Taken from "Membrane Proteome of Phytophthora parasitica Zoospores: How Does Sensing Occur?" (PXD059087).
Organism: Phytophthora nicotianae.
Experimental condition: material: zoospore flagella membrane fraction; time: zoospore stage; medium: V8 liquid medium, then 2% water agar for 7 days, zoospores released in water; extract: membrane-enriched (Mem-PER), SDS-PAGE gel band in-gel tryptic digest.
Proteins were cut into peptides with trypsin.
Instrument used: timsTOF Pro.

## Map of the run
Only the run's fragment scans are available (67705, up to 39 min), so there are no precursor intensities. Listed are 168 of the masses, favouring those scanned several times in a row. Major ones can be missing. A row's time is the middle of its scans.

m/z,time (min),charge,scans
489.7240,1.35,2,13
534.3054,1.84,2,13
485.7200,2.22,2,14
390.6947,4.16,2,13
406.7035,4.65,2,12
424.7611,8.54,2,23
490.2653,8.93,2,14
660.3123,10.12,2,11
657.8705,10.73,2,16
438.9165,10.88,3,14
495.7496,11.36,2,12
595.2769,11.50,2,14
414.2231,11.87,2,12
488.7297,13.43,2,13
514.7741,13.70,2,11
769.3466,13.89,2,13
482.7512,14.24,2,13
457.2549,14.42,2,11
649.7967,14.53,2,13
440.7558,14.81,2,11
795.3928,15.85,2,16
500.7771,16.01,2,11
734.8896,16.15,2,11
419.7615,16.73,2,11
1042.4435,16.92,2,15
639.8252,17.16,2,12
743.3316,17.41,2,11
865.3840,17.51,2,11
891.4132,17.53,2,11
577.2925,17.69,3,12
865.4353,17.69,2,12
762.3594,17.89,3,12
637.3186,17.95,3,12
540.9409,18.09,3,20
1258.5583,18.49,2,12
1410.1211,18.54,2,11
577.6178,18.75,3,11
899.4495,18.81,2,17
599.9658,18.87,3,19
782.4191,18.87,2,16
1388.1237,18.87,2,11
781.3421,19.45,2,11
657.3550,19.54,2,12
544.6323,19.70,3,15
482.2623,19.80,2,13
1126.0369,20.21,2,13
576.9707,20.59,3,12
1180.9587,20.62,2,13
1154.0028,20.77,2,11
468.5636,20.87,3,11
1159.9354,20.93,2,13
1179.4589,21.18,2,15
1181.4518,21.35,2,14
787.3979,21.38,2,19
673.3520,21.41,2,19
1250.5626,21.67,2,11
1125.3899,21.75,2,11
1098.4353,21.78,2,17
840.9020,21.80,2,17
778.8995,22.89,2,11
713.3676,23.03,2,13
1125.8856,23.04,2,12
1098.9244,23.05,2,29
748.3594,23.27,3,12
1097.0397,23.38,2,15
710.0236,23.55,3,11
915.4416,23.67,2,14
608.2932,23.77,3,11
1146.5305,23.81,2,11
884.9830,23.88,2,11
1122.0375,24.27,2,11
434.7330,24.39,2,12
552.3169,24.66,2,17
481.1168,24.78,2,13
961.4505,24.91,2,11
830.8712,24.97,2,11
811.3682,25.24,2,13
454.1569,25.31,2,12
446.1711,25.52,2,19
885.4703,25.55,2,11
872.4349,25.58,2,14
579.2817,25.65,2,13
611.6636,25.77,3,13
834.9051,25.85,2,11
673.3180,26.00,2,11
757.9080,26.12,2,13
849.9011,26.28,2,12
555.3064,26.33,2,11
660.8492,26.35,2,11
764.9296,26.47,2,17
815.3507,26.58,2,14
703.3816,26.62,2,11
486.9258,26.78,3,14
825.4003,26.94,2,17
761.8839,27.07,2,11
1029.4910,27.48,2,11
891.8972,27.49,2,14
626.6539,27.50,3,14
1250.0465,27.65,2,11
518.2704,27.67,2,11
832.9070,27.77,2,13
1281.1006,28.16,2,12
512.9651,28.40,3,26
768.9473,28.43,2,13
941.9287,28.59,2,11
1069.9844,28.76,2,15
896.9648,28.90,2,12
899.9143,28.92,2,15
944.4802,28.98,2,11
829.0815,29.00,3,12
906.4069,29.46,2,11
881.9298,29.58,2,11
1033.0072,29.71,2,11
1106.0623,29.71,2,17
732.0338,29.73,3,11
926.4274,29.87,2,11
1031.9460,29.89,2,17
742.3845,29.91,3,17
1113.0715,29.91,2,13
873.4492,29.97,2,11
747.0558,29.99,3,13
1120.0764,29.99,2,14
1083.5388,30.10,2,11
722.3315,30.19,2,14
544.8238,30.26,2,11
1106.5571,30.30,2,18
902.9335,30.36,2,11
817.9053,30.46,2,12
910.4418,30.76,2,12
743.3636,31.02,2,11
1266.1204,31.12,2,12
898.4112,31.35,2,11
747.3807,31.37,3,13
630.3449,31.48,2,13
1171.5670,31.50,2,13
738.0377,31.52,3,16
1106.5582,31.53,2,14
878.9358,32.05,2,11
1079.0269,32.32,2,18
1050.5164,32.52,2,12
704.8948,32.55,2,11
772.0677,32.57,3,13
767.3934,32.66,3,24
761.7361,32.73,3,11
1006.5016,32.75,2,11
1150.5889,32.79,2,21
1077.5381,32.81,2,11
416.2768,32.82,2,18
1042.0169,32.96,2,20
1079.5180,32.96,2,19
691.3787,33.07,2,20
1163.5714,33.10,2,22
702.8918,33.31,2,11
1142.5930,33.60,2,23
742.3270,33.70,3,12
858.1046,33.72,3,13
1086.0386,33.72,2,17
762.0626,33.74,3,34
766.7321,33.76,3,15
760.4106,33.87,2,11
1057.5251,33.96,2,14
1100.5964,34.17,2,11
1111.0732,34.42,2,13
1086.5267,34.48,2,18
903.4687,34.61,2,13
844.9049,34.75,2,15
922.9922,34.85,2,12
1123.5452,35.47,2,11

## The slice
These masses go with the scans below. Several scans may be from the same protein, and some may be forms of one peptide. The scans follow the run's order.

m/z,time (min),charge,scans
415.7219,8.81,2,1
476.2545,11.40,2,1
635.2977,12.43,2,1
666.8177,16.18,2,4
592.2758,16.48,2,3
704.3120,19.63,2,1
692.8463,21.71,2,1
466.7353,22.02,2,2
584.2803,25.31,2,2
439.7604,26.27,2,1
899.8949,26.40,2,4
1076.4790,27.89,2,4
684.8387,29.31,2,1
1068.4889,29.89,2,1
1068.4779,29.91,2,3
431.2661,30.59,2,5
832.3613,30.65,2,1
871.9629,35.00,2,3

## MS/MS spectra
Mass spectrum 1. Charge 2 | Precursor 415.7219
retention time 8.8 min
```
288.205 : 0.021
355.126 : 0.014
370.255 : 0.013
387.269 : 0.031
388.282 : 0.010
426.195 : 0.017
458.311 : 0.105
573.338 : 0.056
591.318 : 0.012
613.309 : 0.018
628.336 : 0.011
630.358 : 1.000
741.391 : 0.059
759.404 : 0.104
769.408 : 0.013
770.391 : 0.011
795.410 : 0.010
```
Annotation: y2 288.205, y3 387.269, y4 458.311, y5 573.338, y6 630.358, y7 759.404, y7-H2O 741.391, b4-H2O 355.126
Likeliest peptide: AEGDAVLR (confidence 0.99)
Protein: Purple acid phosphatase (AM587_10015903, A0A0W8DVY2)

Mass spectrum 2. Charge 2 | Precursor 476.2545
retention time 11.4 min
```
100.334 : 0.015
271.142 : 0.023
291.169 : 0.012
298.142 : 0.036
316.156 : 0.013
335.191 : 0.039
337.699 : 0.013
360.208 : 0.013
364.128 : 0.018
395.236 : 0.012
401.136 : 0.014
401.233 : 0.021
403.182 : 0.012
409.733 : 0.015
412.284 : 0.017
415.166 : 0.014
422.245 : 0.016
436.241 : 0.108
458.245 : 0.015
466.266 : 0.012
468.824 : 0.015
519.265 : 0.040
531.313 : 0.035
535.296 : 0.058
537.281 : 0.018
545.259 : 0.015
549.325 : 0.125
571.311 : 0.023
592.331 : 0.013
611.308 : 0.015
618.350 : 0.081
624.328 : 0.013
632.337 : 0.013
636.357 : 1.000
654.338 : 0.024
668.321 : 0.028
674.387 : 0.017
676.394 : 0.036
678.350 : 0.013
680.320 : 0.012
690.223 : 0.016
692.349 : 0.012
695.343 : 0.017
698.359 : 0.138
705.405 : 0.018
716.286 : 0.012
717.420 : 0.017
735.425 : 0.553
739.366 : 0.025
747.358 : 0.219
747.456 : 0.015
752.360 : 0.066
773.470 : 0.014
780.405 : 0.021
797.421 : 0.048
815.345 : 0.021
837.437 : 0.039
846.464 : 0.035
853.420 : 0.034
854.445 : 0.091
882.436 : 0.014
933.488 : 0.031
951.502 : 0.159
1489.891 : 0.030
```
Annotation: y3 335.191, y4 436.241, y5 549.325, y6 636.357, y7 735.425, b4 403.182, y5-H2O 531.313, y6-H2O 618.350, y7-H2O 717.420, y8-H2O 2+ 409.733, b3-H2O 298.142, precursor 951.502
Likeliest peptide: DTVSLTTSK (confidence 0.99)
Protein: Purple acid phosphatase (AM587_10015903, A0A0W8DVY2)

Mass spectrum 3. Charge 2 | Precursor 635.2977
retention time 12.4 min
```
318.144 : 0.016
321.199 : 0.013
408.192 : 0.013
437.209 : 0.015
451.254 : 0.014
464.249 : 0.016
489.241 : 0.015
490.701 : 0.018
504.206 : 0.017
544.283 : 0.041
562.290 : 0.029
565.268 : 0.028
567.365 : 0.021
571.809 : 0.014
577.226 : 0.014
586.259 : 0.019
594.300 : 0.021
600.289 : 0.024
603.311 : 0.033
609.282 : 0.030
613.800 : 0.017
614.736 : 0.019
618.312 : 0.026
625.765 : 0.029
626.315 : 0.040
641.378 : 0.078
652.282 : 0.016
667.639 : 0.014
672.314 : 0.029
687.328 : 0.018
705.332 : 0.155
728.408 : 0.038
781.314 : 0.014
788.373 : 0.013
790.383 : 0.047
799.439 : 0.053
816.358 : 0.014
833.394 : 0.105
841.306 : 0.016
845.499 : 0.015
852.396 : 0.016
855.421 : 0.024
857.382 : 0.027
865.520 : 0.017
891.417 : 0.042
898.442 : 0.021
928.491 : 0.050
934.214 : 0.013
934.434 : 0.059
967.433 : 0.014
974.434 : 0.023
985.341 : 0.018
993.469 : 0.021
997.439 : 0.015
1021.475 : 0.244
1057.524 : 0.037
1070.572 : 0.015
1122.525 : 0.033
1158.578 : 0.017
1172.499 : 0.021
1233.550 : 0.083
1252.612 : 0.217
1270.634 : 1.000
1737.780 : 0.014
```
Annotation: y5 705.332, y6 833.394, y7 934.434, y8 1021.475, y9 1122.525, b4 437.209, b5 565.268, b6 652.282, y4-H2O 600.289, y5-H2O 687.328, y6-NH3 816.358, y6-H2O 2+ 408.192, b3-H2O 318.144
Likeliest peptide: FTSTQSEQWR (confidence 0.99)
Protein: Midasin (L917_10281, W2L3G7)

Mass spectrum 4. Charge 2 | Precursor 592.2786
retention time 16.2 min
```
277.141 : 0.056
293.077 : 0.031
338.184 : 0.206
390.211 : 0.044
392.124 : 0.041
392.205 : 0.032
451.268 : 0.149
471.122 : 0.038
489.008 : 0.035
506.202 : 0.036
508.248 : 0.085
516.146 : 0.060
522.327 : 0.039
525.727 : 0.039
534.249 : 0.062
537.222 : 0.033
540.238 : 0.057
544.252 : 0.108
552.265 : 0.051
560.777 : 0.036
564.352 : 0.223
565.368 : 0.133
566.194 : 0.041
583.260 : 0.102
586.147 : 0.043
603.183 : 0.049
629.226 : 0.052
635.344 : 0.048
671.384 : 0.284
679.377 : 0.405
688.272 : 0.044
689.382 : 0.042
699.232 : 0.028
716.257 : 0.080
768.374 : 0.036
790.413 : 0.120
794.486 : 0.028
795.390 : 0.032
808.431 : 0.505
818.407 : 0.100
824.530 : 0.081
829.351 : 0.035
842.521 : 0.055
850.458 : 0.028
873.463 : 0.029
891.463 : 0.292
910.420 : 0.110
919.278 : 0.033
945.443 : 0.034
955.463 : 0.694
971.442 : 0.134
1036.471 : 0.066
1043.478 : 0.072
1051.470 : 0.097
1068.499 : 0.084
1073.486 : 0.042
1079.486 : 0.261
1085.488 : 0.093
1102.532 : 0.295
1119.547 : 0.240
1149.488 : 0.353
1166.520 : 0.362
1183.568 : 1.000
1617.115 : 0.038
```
Annotation: y2 338.184, y3 451.268, y4 564.352, y5 679.377, y6 808.431, y7 955.463, y6-H2O 790.413, y7-CH4SO 891.463, b5-NH3 603.183, b6-NH3 716.257, b7-NH3 829.351
Likeliest peptide: NNM(ox)EDILYR (confidence 0.99)
Protein: Purple acid phosphatase (AM587_10015903, A0A0W8DVY2)

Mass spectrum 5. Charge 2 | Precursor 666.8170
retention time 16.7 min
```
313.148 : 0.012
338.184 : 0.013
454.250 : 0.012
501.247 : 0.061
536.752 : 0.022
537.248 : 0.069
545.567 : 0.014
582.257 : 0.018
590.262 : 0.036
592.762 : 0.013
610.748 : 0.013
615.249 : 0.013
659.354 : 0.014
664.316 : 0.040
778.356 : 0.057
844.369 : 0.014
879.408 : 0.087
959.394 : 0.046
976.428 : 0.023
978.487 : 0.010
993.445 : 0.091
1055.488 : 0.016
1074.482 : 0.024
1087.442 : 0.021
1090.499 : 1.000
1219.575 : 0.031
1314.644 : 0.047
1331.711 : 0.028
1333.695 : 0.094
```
Annotation: y2 338.184, y3 501.247, y4 664.316, y5 778.356, y6 879.408, y7 993.445, y8 1090.499, y7-NH3 976.428, y8-H2O 2+ 536.752, y8-NH3 2+ 537.248, internal PNTNY 590.262
Likeliest peptide: LEPNTNYYYR (confidence 0.99)
Protein: Purple acid phosphatase (AM587_10015903, A0A0W8DVY2)

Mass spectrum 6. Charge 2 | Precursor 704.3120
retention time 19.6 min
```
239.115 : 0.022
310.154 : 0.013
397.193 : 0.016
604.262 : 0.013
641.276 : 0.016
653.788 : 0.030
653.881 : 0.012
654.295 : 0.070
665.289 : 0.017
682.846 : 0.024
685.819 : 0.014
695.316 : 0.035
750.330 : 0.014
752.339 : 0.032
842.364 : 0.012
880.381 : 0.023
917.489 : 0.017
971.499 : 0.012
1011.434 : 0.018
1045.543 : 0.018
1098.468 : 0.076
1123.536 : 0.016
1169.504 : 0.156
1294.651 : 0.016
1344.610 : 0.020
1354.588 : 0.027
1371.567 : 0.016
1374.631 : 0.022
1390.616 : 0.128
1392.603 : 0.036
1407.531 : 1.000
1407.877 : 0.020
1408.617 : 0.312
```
Annotation: y5 752.339, y7 1011.434, y8 1098.468, y9 1169.504, y10 2+ 653.788, b2 239.115, b3 310.154, b7 842.364, precursor-H2O 2+ 695.316
Likeliest peptide: THASMQWFEDR (confidence 0.99)
Protein: Purple acid phosphatase (AM587_10015903, A0A0W8DVY2)

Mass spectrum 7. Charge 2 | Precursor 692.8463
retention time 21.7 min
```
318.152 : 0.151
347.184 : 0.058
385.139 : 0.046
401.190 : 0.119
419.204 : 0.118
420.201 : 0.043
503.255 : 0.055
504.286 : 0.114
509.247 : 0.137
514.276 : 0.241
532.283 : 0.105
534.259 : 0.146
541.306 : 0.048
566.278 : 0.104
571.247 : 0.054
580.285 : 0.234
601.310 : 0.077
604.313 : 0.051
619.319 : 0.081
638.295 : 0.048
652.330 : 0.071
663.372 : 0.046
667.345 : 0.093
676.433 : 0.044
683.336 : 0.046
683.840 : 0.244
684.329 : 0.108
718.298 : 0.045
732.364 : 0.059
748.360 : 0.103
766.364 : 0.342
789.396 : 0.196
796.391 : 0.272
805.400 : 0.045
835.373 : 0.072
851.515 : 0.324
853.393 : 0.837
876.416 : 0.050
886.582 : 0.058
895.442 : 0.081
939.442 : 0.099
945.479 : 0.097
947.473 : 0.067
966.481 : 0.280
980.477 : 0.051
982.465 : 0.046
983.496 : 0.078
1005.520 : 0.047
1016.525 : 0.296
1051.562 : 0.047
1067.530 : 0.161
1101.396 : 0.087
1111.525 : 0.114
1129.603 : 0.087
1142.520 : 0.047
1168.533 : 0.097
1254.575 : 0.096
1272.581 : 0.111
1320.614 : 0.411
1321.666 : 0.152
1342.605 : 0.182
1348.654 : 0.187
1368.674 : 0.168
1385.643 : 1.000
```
Annotation: y4 509.247, y5 580.285, y6 766.364, y7 853.393, y8 966.481, y9 1067.530, y9 2+ 534.259, b3 318.152, b4 419.204, b5 532.283, b6 619.319, b7 805.400, b8 876.416, y6-H2O 748.360, y7-CH4SO 789.396, y7-H2O 835.373, y11-NH3 1254.575, b4-H2O 401.190, b5-H2O 514.276, b6-H2O 601.310, precursor-H2O 2+ 683.840, precursor-NH3 2+ 684.329
Likeliest peptide: LGM(ox)TISWATNM(ox)K (confidence 0.90)
Protein: Purple acid phosphatase (AM587_10015903, A0A0W8DVY2)

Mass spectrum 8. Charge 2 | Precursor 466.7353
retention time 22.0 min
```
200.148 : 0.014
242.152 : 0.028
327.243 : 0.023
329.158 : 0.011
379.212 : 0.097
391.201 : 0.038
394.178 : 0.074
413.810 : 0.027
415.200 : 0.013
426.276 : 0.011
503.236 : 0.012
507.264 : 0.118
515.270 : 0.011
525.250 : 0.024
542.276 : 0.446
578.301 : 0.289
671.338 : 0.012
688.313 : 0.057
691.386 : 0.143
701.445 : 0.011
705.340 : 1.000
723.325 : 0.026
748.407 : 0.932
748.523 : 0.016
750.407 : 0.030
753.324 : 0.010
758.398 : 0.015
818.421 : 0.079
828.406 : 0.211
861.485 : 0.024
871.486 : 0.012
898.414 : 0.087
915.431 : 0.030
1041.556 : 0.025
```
Annotation: y3 379.212, y4 542.276, y5 705.340, y6 818.421, b3 391.201, y4-NH3 525.250, y5-NH3 688.313
Likeliest peptide: NLYYGFR (confidence 0.85)
Protein: Purple acid phosphatase (AM587_10015903, A0A0W8DVY2)
Another precursor seems to contribute: ALGLALC(cam)SK (2+, m/z 466.77): b3 242.152, y3 394.178, b5 426.276, y4 507.264, y5 578.301, y6 691.386, y7 748.407

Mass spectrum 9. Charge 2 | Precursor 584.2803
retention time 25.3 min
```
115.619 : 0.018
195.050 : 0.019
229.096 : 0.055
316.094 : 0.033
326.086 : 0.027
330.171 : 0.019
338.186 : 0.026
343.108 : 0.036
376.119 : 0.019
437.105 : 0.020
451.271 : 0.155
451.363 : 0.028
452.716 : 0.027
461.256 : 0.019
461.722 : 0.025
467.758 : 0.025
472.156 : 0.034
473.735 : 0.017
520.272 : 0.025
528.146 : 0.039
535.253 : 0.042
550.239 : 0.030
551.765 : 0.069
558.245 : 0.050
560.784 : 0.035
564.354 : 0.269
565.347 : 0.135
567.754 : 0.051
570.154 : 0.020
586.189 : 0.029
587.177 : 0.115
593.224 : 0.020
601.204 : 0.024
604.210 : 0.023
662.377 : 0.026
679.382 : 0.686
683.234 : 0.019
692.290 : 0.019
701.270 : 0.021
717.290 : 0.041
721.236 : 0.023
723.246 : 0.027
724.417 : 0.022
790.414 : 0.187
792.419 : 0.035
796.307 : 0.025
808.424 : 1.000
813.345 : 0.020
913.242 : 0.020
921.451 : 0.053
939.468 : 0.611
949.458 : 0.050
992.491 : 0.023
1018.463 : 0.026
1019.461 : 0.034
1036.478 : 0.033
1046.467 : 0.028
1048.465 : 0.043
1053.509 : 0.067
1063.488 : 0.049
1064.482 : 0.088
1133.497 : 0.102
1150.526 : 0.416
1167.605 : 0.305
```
Compared with scan 4, this peptide measures about 16.00 Da lighter. Shared peaks include that scan's y2, y3, y4, y5 and y6. Shifted by that mass: that scan's y7 to 939.468.
Annotation: y2 338.186, y3 451.271, y4 564.354, y5 679.382, y6 808.424, y7 939.468, y8 1053.509, b2 229.096, b5 604.210, b6 717.290, y6-H2O 790.414, y7-H2O 921.451, y7-NH3 2+ 461.722, y8-NH3 1036.478, b3-NH3 343.108, b4-NH3 472.156, b5-H2O 586.189, b5-NH3 587.177, b7-NH3 813.345, internal MED 376.119
Likeliest peptide: NNMEDILYR (confidence 0.99)
Protein: Purple acid phosphatase (AM587_10015903, A0A0W8DVY2)

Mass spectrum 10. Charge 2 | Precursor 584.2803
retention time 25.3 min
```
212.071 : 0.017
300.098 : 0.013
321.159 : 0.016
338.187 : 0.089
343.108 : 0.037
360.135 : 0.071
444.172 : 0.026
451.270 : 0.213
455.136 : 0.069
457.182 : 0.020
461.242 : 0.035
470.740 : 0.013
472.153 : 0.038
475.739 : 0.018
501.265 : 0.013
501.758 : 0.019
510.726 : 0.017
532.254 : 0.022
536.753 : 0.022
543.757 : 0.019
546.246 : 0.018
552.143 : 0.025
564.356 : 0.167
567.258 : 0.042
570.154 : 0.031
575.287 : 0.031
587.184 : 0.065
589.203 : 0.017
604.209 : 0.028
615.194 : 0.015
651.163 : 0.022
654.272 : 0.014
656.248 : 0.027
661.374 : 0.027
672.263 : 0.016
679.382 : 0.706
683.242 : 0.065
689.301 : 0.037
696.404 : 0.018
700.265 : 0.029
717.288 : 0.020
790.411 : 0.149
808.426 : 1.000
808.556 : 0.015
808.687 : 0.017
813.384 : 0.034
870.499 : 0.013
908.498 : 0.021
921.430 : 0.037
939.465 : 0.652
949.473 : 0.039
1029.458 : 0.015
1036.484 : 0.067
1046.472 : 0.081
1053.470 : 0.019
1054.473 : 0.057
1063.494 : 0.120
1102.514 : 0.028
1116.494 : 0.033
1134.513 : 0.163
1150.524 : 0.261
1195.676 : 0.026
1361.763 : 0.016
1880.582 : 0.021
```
The same precursor as scan 9 and at about the same time. Shared peaks include that scan's b5, b6, y2, y3, y4, y5, y6 and y7.
Annotation: y2 338.187, y3 451.270, y4 564.356, y5 679.382, y6 808.426, y7 939.465, b3 360.135, b5 604.209, b6 717.288, y2-NH3 321.159, y5-H2O 661.374, y6-H2O 790.411, y8-NH3 1036.484, b2-NH3 212.071, b3-NH3 343.108, b4-NH3 472.153, b5-NH3 587.184, b6-NH3 700.265, a6 689.301
Likeliest peptide: NNMEDILYR (confidence 0.99)
Protein: Purple acid phosphatase (AM587_10015903, A0A0W8DVY2)

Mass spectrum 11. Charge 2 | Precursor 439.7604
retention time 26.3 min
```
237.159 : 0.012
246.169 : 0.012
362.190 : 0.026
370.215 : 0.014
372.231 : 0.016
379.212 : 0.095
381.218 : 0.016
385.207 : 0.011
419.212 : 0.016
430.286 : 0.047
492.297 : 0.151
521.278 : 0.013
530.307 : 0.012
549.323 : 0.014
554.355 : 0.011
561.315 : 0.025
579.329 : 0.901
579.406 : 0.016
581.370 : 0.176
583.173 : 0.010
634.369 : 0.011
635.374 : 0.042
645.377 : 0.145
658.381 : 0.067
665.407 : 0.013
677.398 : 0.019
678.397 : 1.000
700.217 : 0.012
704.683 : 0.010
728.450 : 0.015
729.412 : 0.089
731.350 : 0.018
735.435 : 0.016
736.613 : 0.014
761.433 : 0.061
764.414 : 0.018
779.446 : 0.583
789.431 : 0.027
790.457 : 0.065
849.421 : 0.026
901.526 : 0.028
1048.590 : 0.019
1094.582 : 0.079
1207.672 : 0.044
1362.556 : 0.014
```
Annotation: y3 379.212, y5 579.329, y6 678.397, y5-H2O 561.315
Likeliest peptide: SLVLSFGR (confidence 0.25)
Protein: Transmembrane protein (L915_13633, W2GCQ4), if the peptide is right

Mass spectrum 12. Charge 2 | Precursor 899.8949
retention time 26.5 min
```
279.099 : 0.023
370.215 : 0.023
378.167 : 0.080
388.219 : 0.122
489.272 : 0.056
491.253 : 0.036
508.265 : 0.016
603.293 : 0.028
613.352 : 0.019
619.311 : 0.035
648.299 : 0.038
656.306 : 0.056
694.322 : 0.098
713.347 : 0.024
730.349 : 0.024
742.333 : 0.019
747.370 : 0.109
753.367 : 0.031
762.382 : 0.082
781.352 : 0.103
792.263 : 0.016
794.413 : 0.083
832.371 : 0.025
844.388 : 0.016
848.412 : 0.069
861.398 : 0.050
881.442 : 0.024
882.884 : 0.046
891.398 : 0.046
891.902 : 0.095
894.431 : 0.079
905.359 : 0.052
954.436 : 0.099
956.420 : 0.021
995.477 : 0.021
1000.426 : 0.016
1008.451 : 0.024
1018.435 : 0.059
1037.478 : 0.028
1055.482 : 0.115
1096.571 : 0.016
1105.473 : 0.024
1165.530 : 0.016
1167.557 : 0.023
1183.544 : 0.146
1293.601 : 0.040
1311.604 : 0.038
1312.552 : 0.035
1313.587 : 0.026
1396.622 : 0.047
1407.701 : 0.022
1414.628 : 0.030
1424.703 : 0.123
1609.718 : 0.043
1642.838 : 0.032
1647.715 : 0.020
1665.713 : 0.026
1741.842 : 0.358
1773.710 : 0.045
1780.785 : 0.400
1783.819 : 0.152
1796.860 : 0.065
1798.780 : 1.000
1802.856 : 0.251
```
Annotation: no ion series assigned
Likeliest peptide: not identified

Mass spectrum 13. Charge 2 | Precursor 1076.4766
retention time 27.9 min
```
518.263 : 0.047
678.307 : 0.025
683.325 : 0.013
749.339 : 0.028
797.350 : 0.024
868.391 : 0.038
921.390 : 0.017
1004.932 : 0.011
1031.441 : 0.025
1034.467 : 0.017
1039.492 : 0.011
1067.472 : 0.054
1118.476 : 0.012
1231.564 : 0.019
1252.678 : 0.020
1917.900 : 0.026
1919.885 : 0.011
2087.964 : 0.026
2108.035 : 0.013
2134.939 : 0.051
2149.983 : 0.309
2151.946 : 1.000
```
Annotation: y6 797.350, y7 868.391, y8 1031.441, y9 1118.476, y10 1231.564, y17 1917.900, b5 518.263, b6 678.307, b7 749.339, b9 921.390, b10 1034.467, precursor-H2O 2+ 1067.472, precursor 2151.946
Likeliest peptide: M(ox)SAIVC(cam)AGDLSYADSEQYR (confidence 0.99)
Protein: Purple acid phosphatase (AM587_10015903, A0A0W8DVY2)

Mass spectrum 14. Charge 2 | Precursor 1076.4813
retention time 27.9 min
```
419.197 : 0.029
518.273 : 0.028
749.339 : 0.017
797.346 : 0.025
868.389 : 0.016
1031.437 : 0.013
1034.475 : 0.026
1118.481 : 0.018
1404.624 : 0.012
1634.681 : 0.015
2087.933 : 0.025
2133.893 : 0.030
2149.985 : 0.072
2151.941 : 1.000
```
The same precursor as scan 13 and at about the same time. The peaks in common include that scan's b5, b7, b10, y6, y7, y8 and y9.
Annotation: y6 797.346, y7 868.389, y8 1031.437, y9 1118.481, y14 1634.681, b4 419.197, b5 518.273, b7 749.339, b10 1034.475, precursor 2151.941
Likeliest peptide: M(ox)SAIVC(cam)AGDLSYADSEQYR (confidence 0.90)
Protein: Purple acid phosphatase (AM587_10015903, A0A0W8DVY2)

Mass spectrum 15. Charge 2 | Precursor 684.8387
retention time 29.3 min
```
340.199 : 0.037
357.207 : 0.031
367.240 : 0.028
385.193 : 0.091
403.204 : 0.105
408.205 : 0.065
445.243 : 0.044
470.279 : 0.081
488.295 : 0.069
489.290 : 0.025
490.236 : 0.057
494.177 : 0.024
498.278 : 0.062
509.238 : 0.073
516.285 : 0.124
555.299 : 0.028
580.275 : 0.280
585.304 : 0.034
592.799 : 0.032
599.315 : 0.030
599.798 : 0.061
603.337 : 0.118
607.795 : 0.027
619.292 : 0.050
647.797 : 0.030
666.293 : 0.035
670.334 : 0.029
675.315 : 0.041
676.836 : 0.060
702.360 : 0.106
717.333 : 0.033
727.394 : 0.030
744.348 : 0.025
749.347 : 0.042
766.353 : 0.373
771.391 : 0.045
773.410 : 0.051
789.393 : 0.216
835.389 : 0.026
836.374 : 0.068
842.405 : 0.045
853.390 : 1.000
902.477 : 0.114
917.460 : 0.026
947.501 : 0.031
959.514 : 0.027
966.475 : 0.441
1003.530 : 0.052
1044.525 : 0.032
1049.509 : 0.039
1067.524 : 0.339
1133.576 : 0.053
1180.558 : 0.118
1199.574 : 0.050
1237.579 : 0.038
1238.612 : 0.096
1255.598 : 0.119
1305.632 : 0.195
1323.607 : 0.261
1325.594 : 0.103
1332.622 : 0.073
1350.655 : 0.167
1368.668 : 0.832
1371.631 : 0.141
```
Against scan 7, the neutral mass is about 16.02 Da lighter. The peaks in common include scan 7's y4, y5, y6, y7, y8 and y9. Moved by the same mass: that scan's b7 to 789.393.
Annotation: y4 509.238, y5 580.275, y6 766.353, y7 853.390, y8 966.475, y9 1067.524, y11 1255.598, b4 403.204, b5 516.285, b7 789.393, y4-CH4SO 445.243, y6-CH4SO 702.360, y7-H2O 835.389, y7-NH3 836.374, y8-CH4SO 902.477, y9-H2O 1049.509, y10-H2O 1180.558, y11-H2O 1237.579, y11-H2O 2+ 619.292, b4-H2O 385.193, b5-H2O 498.278, b6-H2O 585.304, b7-H2O 771.391, precursor 1368.668
Likeliest peptide: LGMTISWATNM(ox)K (confidence 0.99)
Protein: Purple acid phosphatase (AM587_10015903, A0A0W8DVY2)

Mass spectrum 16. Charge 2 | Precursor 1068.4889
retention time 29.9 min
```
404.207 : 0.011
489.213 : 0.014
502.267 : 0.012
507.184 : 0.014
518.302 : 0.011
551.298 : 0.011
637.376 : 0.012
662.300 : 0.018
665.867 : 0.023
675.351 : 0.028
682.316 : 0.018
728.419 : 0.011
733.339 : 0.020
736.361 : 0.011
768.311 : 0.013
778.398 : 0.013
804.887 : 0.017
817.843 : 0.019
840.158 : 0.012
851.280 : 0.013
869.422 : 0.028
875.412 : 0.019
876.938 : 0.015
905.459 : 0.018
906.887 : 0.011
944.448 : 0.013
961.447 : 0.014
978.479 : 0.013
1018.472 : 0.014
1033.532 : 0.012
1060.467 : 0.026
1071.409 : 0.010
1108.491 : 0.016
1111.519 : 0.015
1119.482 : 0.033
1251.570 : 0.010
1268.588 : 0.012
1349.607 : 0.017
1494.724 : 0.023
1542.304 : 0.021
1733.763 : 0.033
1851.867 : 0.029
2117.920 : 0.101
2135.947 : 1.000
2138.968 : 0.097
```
Annotation: y5 682.316, y14 2+ 817.843, y15 1733.763, b5 502.267, b6 662.300, b7 733.339, b10 1018.472, precursor 2135.947
Likeliest peptide: MSAIVC(cam)AGDLSYADSEQYR (confidence 0.90)
Protein: Purple acid phosphatase (AM587_10015903, A0A0W8DVY2)

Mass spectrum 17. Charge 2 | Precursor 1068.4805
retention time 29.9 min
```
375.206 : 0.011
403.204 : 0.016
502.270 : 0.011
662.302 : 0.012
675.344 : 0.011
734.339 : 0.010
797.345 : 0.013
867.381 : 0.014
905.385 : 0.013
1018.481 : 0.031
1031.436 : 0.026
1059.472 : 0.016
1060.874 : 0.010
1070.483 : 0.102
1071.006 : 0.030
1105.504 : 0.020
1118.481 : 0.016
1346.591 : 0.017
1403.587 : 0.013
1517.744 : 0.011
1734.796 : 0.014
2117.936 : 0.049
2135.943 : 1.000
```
The same precursor as scan 16 and at about the same time. Recurring here: that scan's b5, b6 and b10.
Annotation: y6 797.345, y8 1031.436, y9 1118.481, y11 1346.591, y12 1403.587, y15 2+ 867.381, b4 403.204, b5 502.270, b6 662.302, b9 905.385, b10 1018.481, b11 1105.504, a4 375.206, precursor-H2O 2+ 1059.472, precursor 2135.943
Likeliest peptide: MSAIVC(cam)AGDLSYADSEQYR (confidence 0.90)
Protein: Purple acid phosphatase (AM587_10015903, A0A0W8DVY2)

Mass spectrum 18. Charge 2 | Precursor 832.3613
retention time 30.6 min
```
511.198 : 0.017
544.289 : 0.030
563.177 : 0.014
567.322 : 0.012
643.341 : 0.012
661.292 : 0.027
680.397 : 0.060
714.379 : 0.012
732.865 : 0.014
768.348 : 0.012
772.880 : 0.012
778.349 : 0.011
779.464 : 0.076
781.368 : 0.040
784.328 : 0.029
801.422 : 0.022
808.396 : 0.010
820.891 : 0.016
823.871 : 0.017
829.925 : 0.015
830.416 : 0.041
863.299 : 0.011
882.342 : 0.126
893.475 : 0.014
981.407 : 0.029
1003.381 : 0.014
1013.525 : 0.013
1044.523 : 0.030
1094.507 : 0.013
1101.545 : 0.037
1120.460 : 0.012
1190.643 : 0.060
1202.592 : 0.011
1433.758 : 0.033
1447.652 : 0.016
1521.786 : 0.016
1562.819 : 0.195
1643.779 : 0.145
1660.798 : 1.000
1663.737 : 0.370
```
Annotation: y5 643.341, y6 714.379, y7 801.422, y9 1044.523, y10 1101.545, y11 1202.592, b5 563.177, b8 863.299
Likeliest peptide: C(cam)GDETGGWSAVYSFK (confidence 0.90)
Protein: Purple acid phosphatase (AM587_10015903, A0A0W8DVY2)

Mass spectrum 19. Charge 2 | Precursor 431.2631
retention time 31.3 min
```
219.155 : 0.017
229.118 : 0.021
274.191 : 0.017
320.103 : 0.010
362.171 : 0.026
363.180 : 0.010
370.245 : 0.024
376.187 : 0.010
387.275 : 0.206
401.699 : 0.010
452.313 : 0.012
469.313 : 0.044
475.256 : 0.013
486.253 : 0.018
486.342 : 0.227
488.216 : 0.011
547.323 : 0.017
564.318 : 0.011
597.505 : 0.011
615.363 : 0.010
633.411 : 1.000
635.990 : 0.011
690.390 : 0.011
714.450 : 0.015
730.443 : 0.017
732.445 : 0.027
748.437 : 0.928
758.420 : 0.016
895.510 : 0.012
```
Annotation: y2 274.191, y3 387.275, y4 486.342, y5 633.411, y6 748.437, b2 229.118, b3 376.187, b4 475.256, y3-NH3 370.245, y4-NH3 469.313, internal DFV 362.171
Likeliest peptide: LDFVLVR (confidence 0.99)
Protein: Midasin (L917_10281, W2L3G7)

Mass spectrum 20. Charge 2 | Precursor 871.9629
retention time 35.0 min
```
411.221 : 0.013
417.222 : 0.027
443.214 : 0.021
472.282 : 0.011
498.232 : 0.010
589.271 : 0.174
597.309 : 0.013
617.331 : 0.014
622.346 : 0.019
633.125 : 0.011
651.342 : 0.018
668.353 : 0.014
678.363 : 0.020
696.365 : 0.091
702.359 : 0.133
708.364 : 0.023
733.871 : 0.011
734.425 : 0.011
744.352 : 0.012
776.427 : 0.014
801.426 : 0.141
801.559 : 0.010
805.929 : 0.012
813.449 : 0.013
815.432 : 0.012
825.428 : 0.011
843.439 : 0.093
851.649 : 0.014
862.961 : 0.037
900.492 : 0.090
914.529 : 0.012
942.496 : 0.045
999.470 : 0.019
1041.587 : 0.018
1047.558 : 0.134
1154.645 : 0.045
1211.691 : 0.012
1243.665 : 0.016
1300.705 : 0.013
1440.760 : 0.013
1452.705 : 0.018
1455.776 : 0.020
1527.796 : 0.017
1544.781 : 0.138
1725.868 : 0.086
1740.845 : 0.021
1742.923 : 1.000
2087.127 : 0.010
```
Annotation: y4 417.222, y6 589.271, y7 702.359, y8 801.426, y9 900.492, y10 1047.558, y12 1243.665, y12 2+ 622.346, y13 1300.705, y14 2+ 708.364, y15 1544.781, b4 443.214, b7 696.365, b8 843.439, b9 942.496, b11 1154.645, b12 1211.691, b8-H2O 825.428, a8 815.432, precursor-H2O 2+ 862.961, precursor 1742.923
Likeliest peptide: VVEDGPVFVVLGDAGNR (confidence 0.99)
Protein: Purple acid phosphatase (AM587_10015903, A0A0W8DVY2)

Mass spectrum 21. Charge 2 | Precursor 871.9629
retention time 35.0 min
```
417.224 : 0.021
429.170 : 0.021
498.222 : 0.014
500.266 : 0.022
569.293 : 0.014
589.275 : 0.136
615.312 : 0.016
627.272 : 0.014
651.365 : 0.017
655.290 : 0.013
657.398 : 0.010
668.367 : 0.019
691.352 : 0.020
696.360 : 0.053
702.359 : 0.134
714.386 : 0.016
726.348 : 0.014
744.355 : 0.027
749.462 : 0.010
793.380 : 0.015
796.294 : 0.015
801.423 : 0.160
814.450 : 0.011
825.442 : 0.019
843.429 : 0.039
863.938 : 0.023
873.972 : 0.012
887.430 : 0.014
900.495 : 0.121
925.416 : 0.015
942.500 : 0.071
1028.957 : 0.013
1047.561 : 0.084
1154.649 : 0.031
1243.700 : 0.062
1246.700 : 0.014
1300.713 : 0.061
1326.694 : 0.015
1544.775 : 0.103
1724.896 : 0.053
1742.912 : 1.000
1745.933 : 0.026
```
The same precursor as scan 20 and at about the same time. The peaks in common include scan 20's y4, y6, y7, y8, y9, y10, y13 and y15.
Annotation: y4 417.224, y6 589.275, y7 702.359, y8 801.423, y9 900.495, y10 1047.561, y12 1243.700, y13 1300.713, y15 1544.775, b7 696.360, b8 843.429, b9 942.500, b11 1154.649, b13 1326.694, a7 668.367, precursor 1742.912
Likeliest peptide: VVEDGPVFVVLGDAGNR (confidence 0.99)
Protein: Purple acid phosphatase (AM587_10015903, A0A0W8DVY2)

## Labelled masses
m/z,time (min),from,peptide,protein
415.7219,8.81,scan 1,AEGDAVLR,Purple acid phosphatase (A0A0W8DVY2)
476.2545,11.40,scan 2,DTVSLTTSK,Purple acid phosphatase (A0A0W8DVY2)
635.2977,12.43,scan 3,FTSTQSEQWR,Midasin (W2L3G7)
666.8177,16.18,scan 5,LEPNTNYYYR,Purple acid phosphatase (A0A0W8DVY2)
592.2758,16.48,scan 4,NNM(ox)EDILYR,Purple acid phosphatase (A0A0W8DVY2)
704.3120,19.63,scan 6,THASMQWFEDR,Purple acid phosphatase (A0A0W8DVY2)
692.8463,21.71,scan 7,LGM(ox)TISWATNM(ox)K,Purple acid phosphatase (A0A0W8DVY2)
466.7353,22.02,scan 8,NLYYGFR,Purple acid phosphatase (A0A0W8DVY2)
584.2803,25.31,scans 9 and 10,NNMEDILYR,Purple acid phosphatase (A0A0W8DVY2)
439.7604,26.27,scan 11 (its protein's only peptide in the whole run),SLVLSFGR (only a guess),"Transmembrane protein (W2GCQ4), if the peptide is right (rests on one peptide)"
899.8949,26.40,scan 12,no label,-
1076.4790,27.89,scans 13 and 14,M(ox)SAIVC(cam)AGDLSYADSEQYR,Purple acid phosphatase (A0A0W8DVY2)
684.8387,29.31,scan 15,LGMTISWATNM(ox)K,Purple acid phosphatase (A0A0W8DVY2)
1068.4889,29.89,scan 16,MSAIVC(cam)AGDLSYADSEQYR,Purple acid phosphatase (A0A0W8DVY2)
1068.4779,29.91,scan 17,MSAIVC(cam)AGDLSYADSEQYR,Purple acid phosphatase (A0A0W8DVY2)
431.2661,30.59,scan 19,LDFVLVR,Midasin (W2L3G7)
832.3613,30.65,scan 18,C(cam)GDETGGWSAVYSFK,Purple acid phosphatase (A0A0W8DVY2)
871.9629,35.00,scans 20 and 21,VVEDGPVFVVLGDAGNR,Purple acid phosphatase (A0A0W8DVY2)

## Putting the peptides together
- Scans 1, 2, 4, 5, 6, 7, 8, 9, 10, 13, 14, 15, 16, 17, 18, 20 and 21: 10 peptides of Purple acid phosphatase (AM587_10015903, A0A0W8DVY2). These scans cover residues 138-149, 197-221, 260-278, 336-342, 408-416, 441-457 and 490-517 of its 521 residues.
- Scans 3 and 19: 2 peptides of Midasin (L917_10281, W2L3G7). These scans cover residues 5092-5101 and 5142-5148 of its 6122 residues.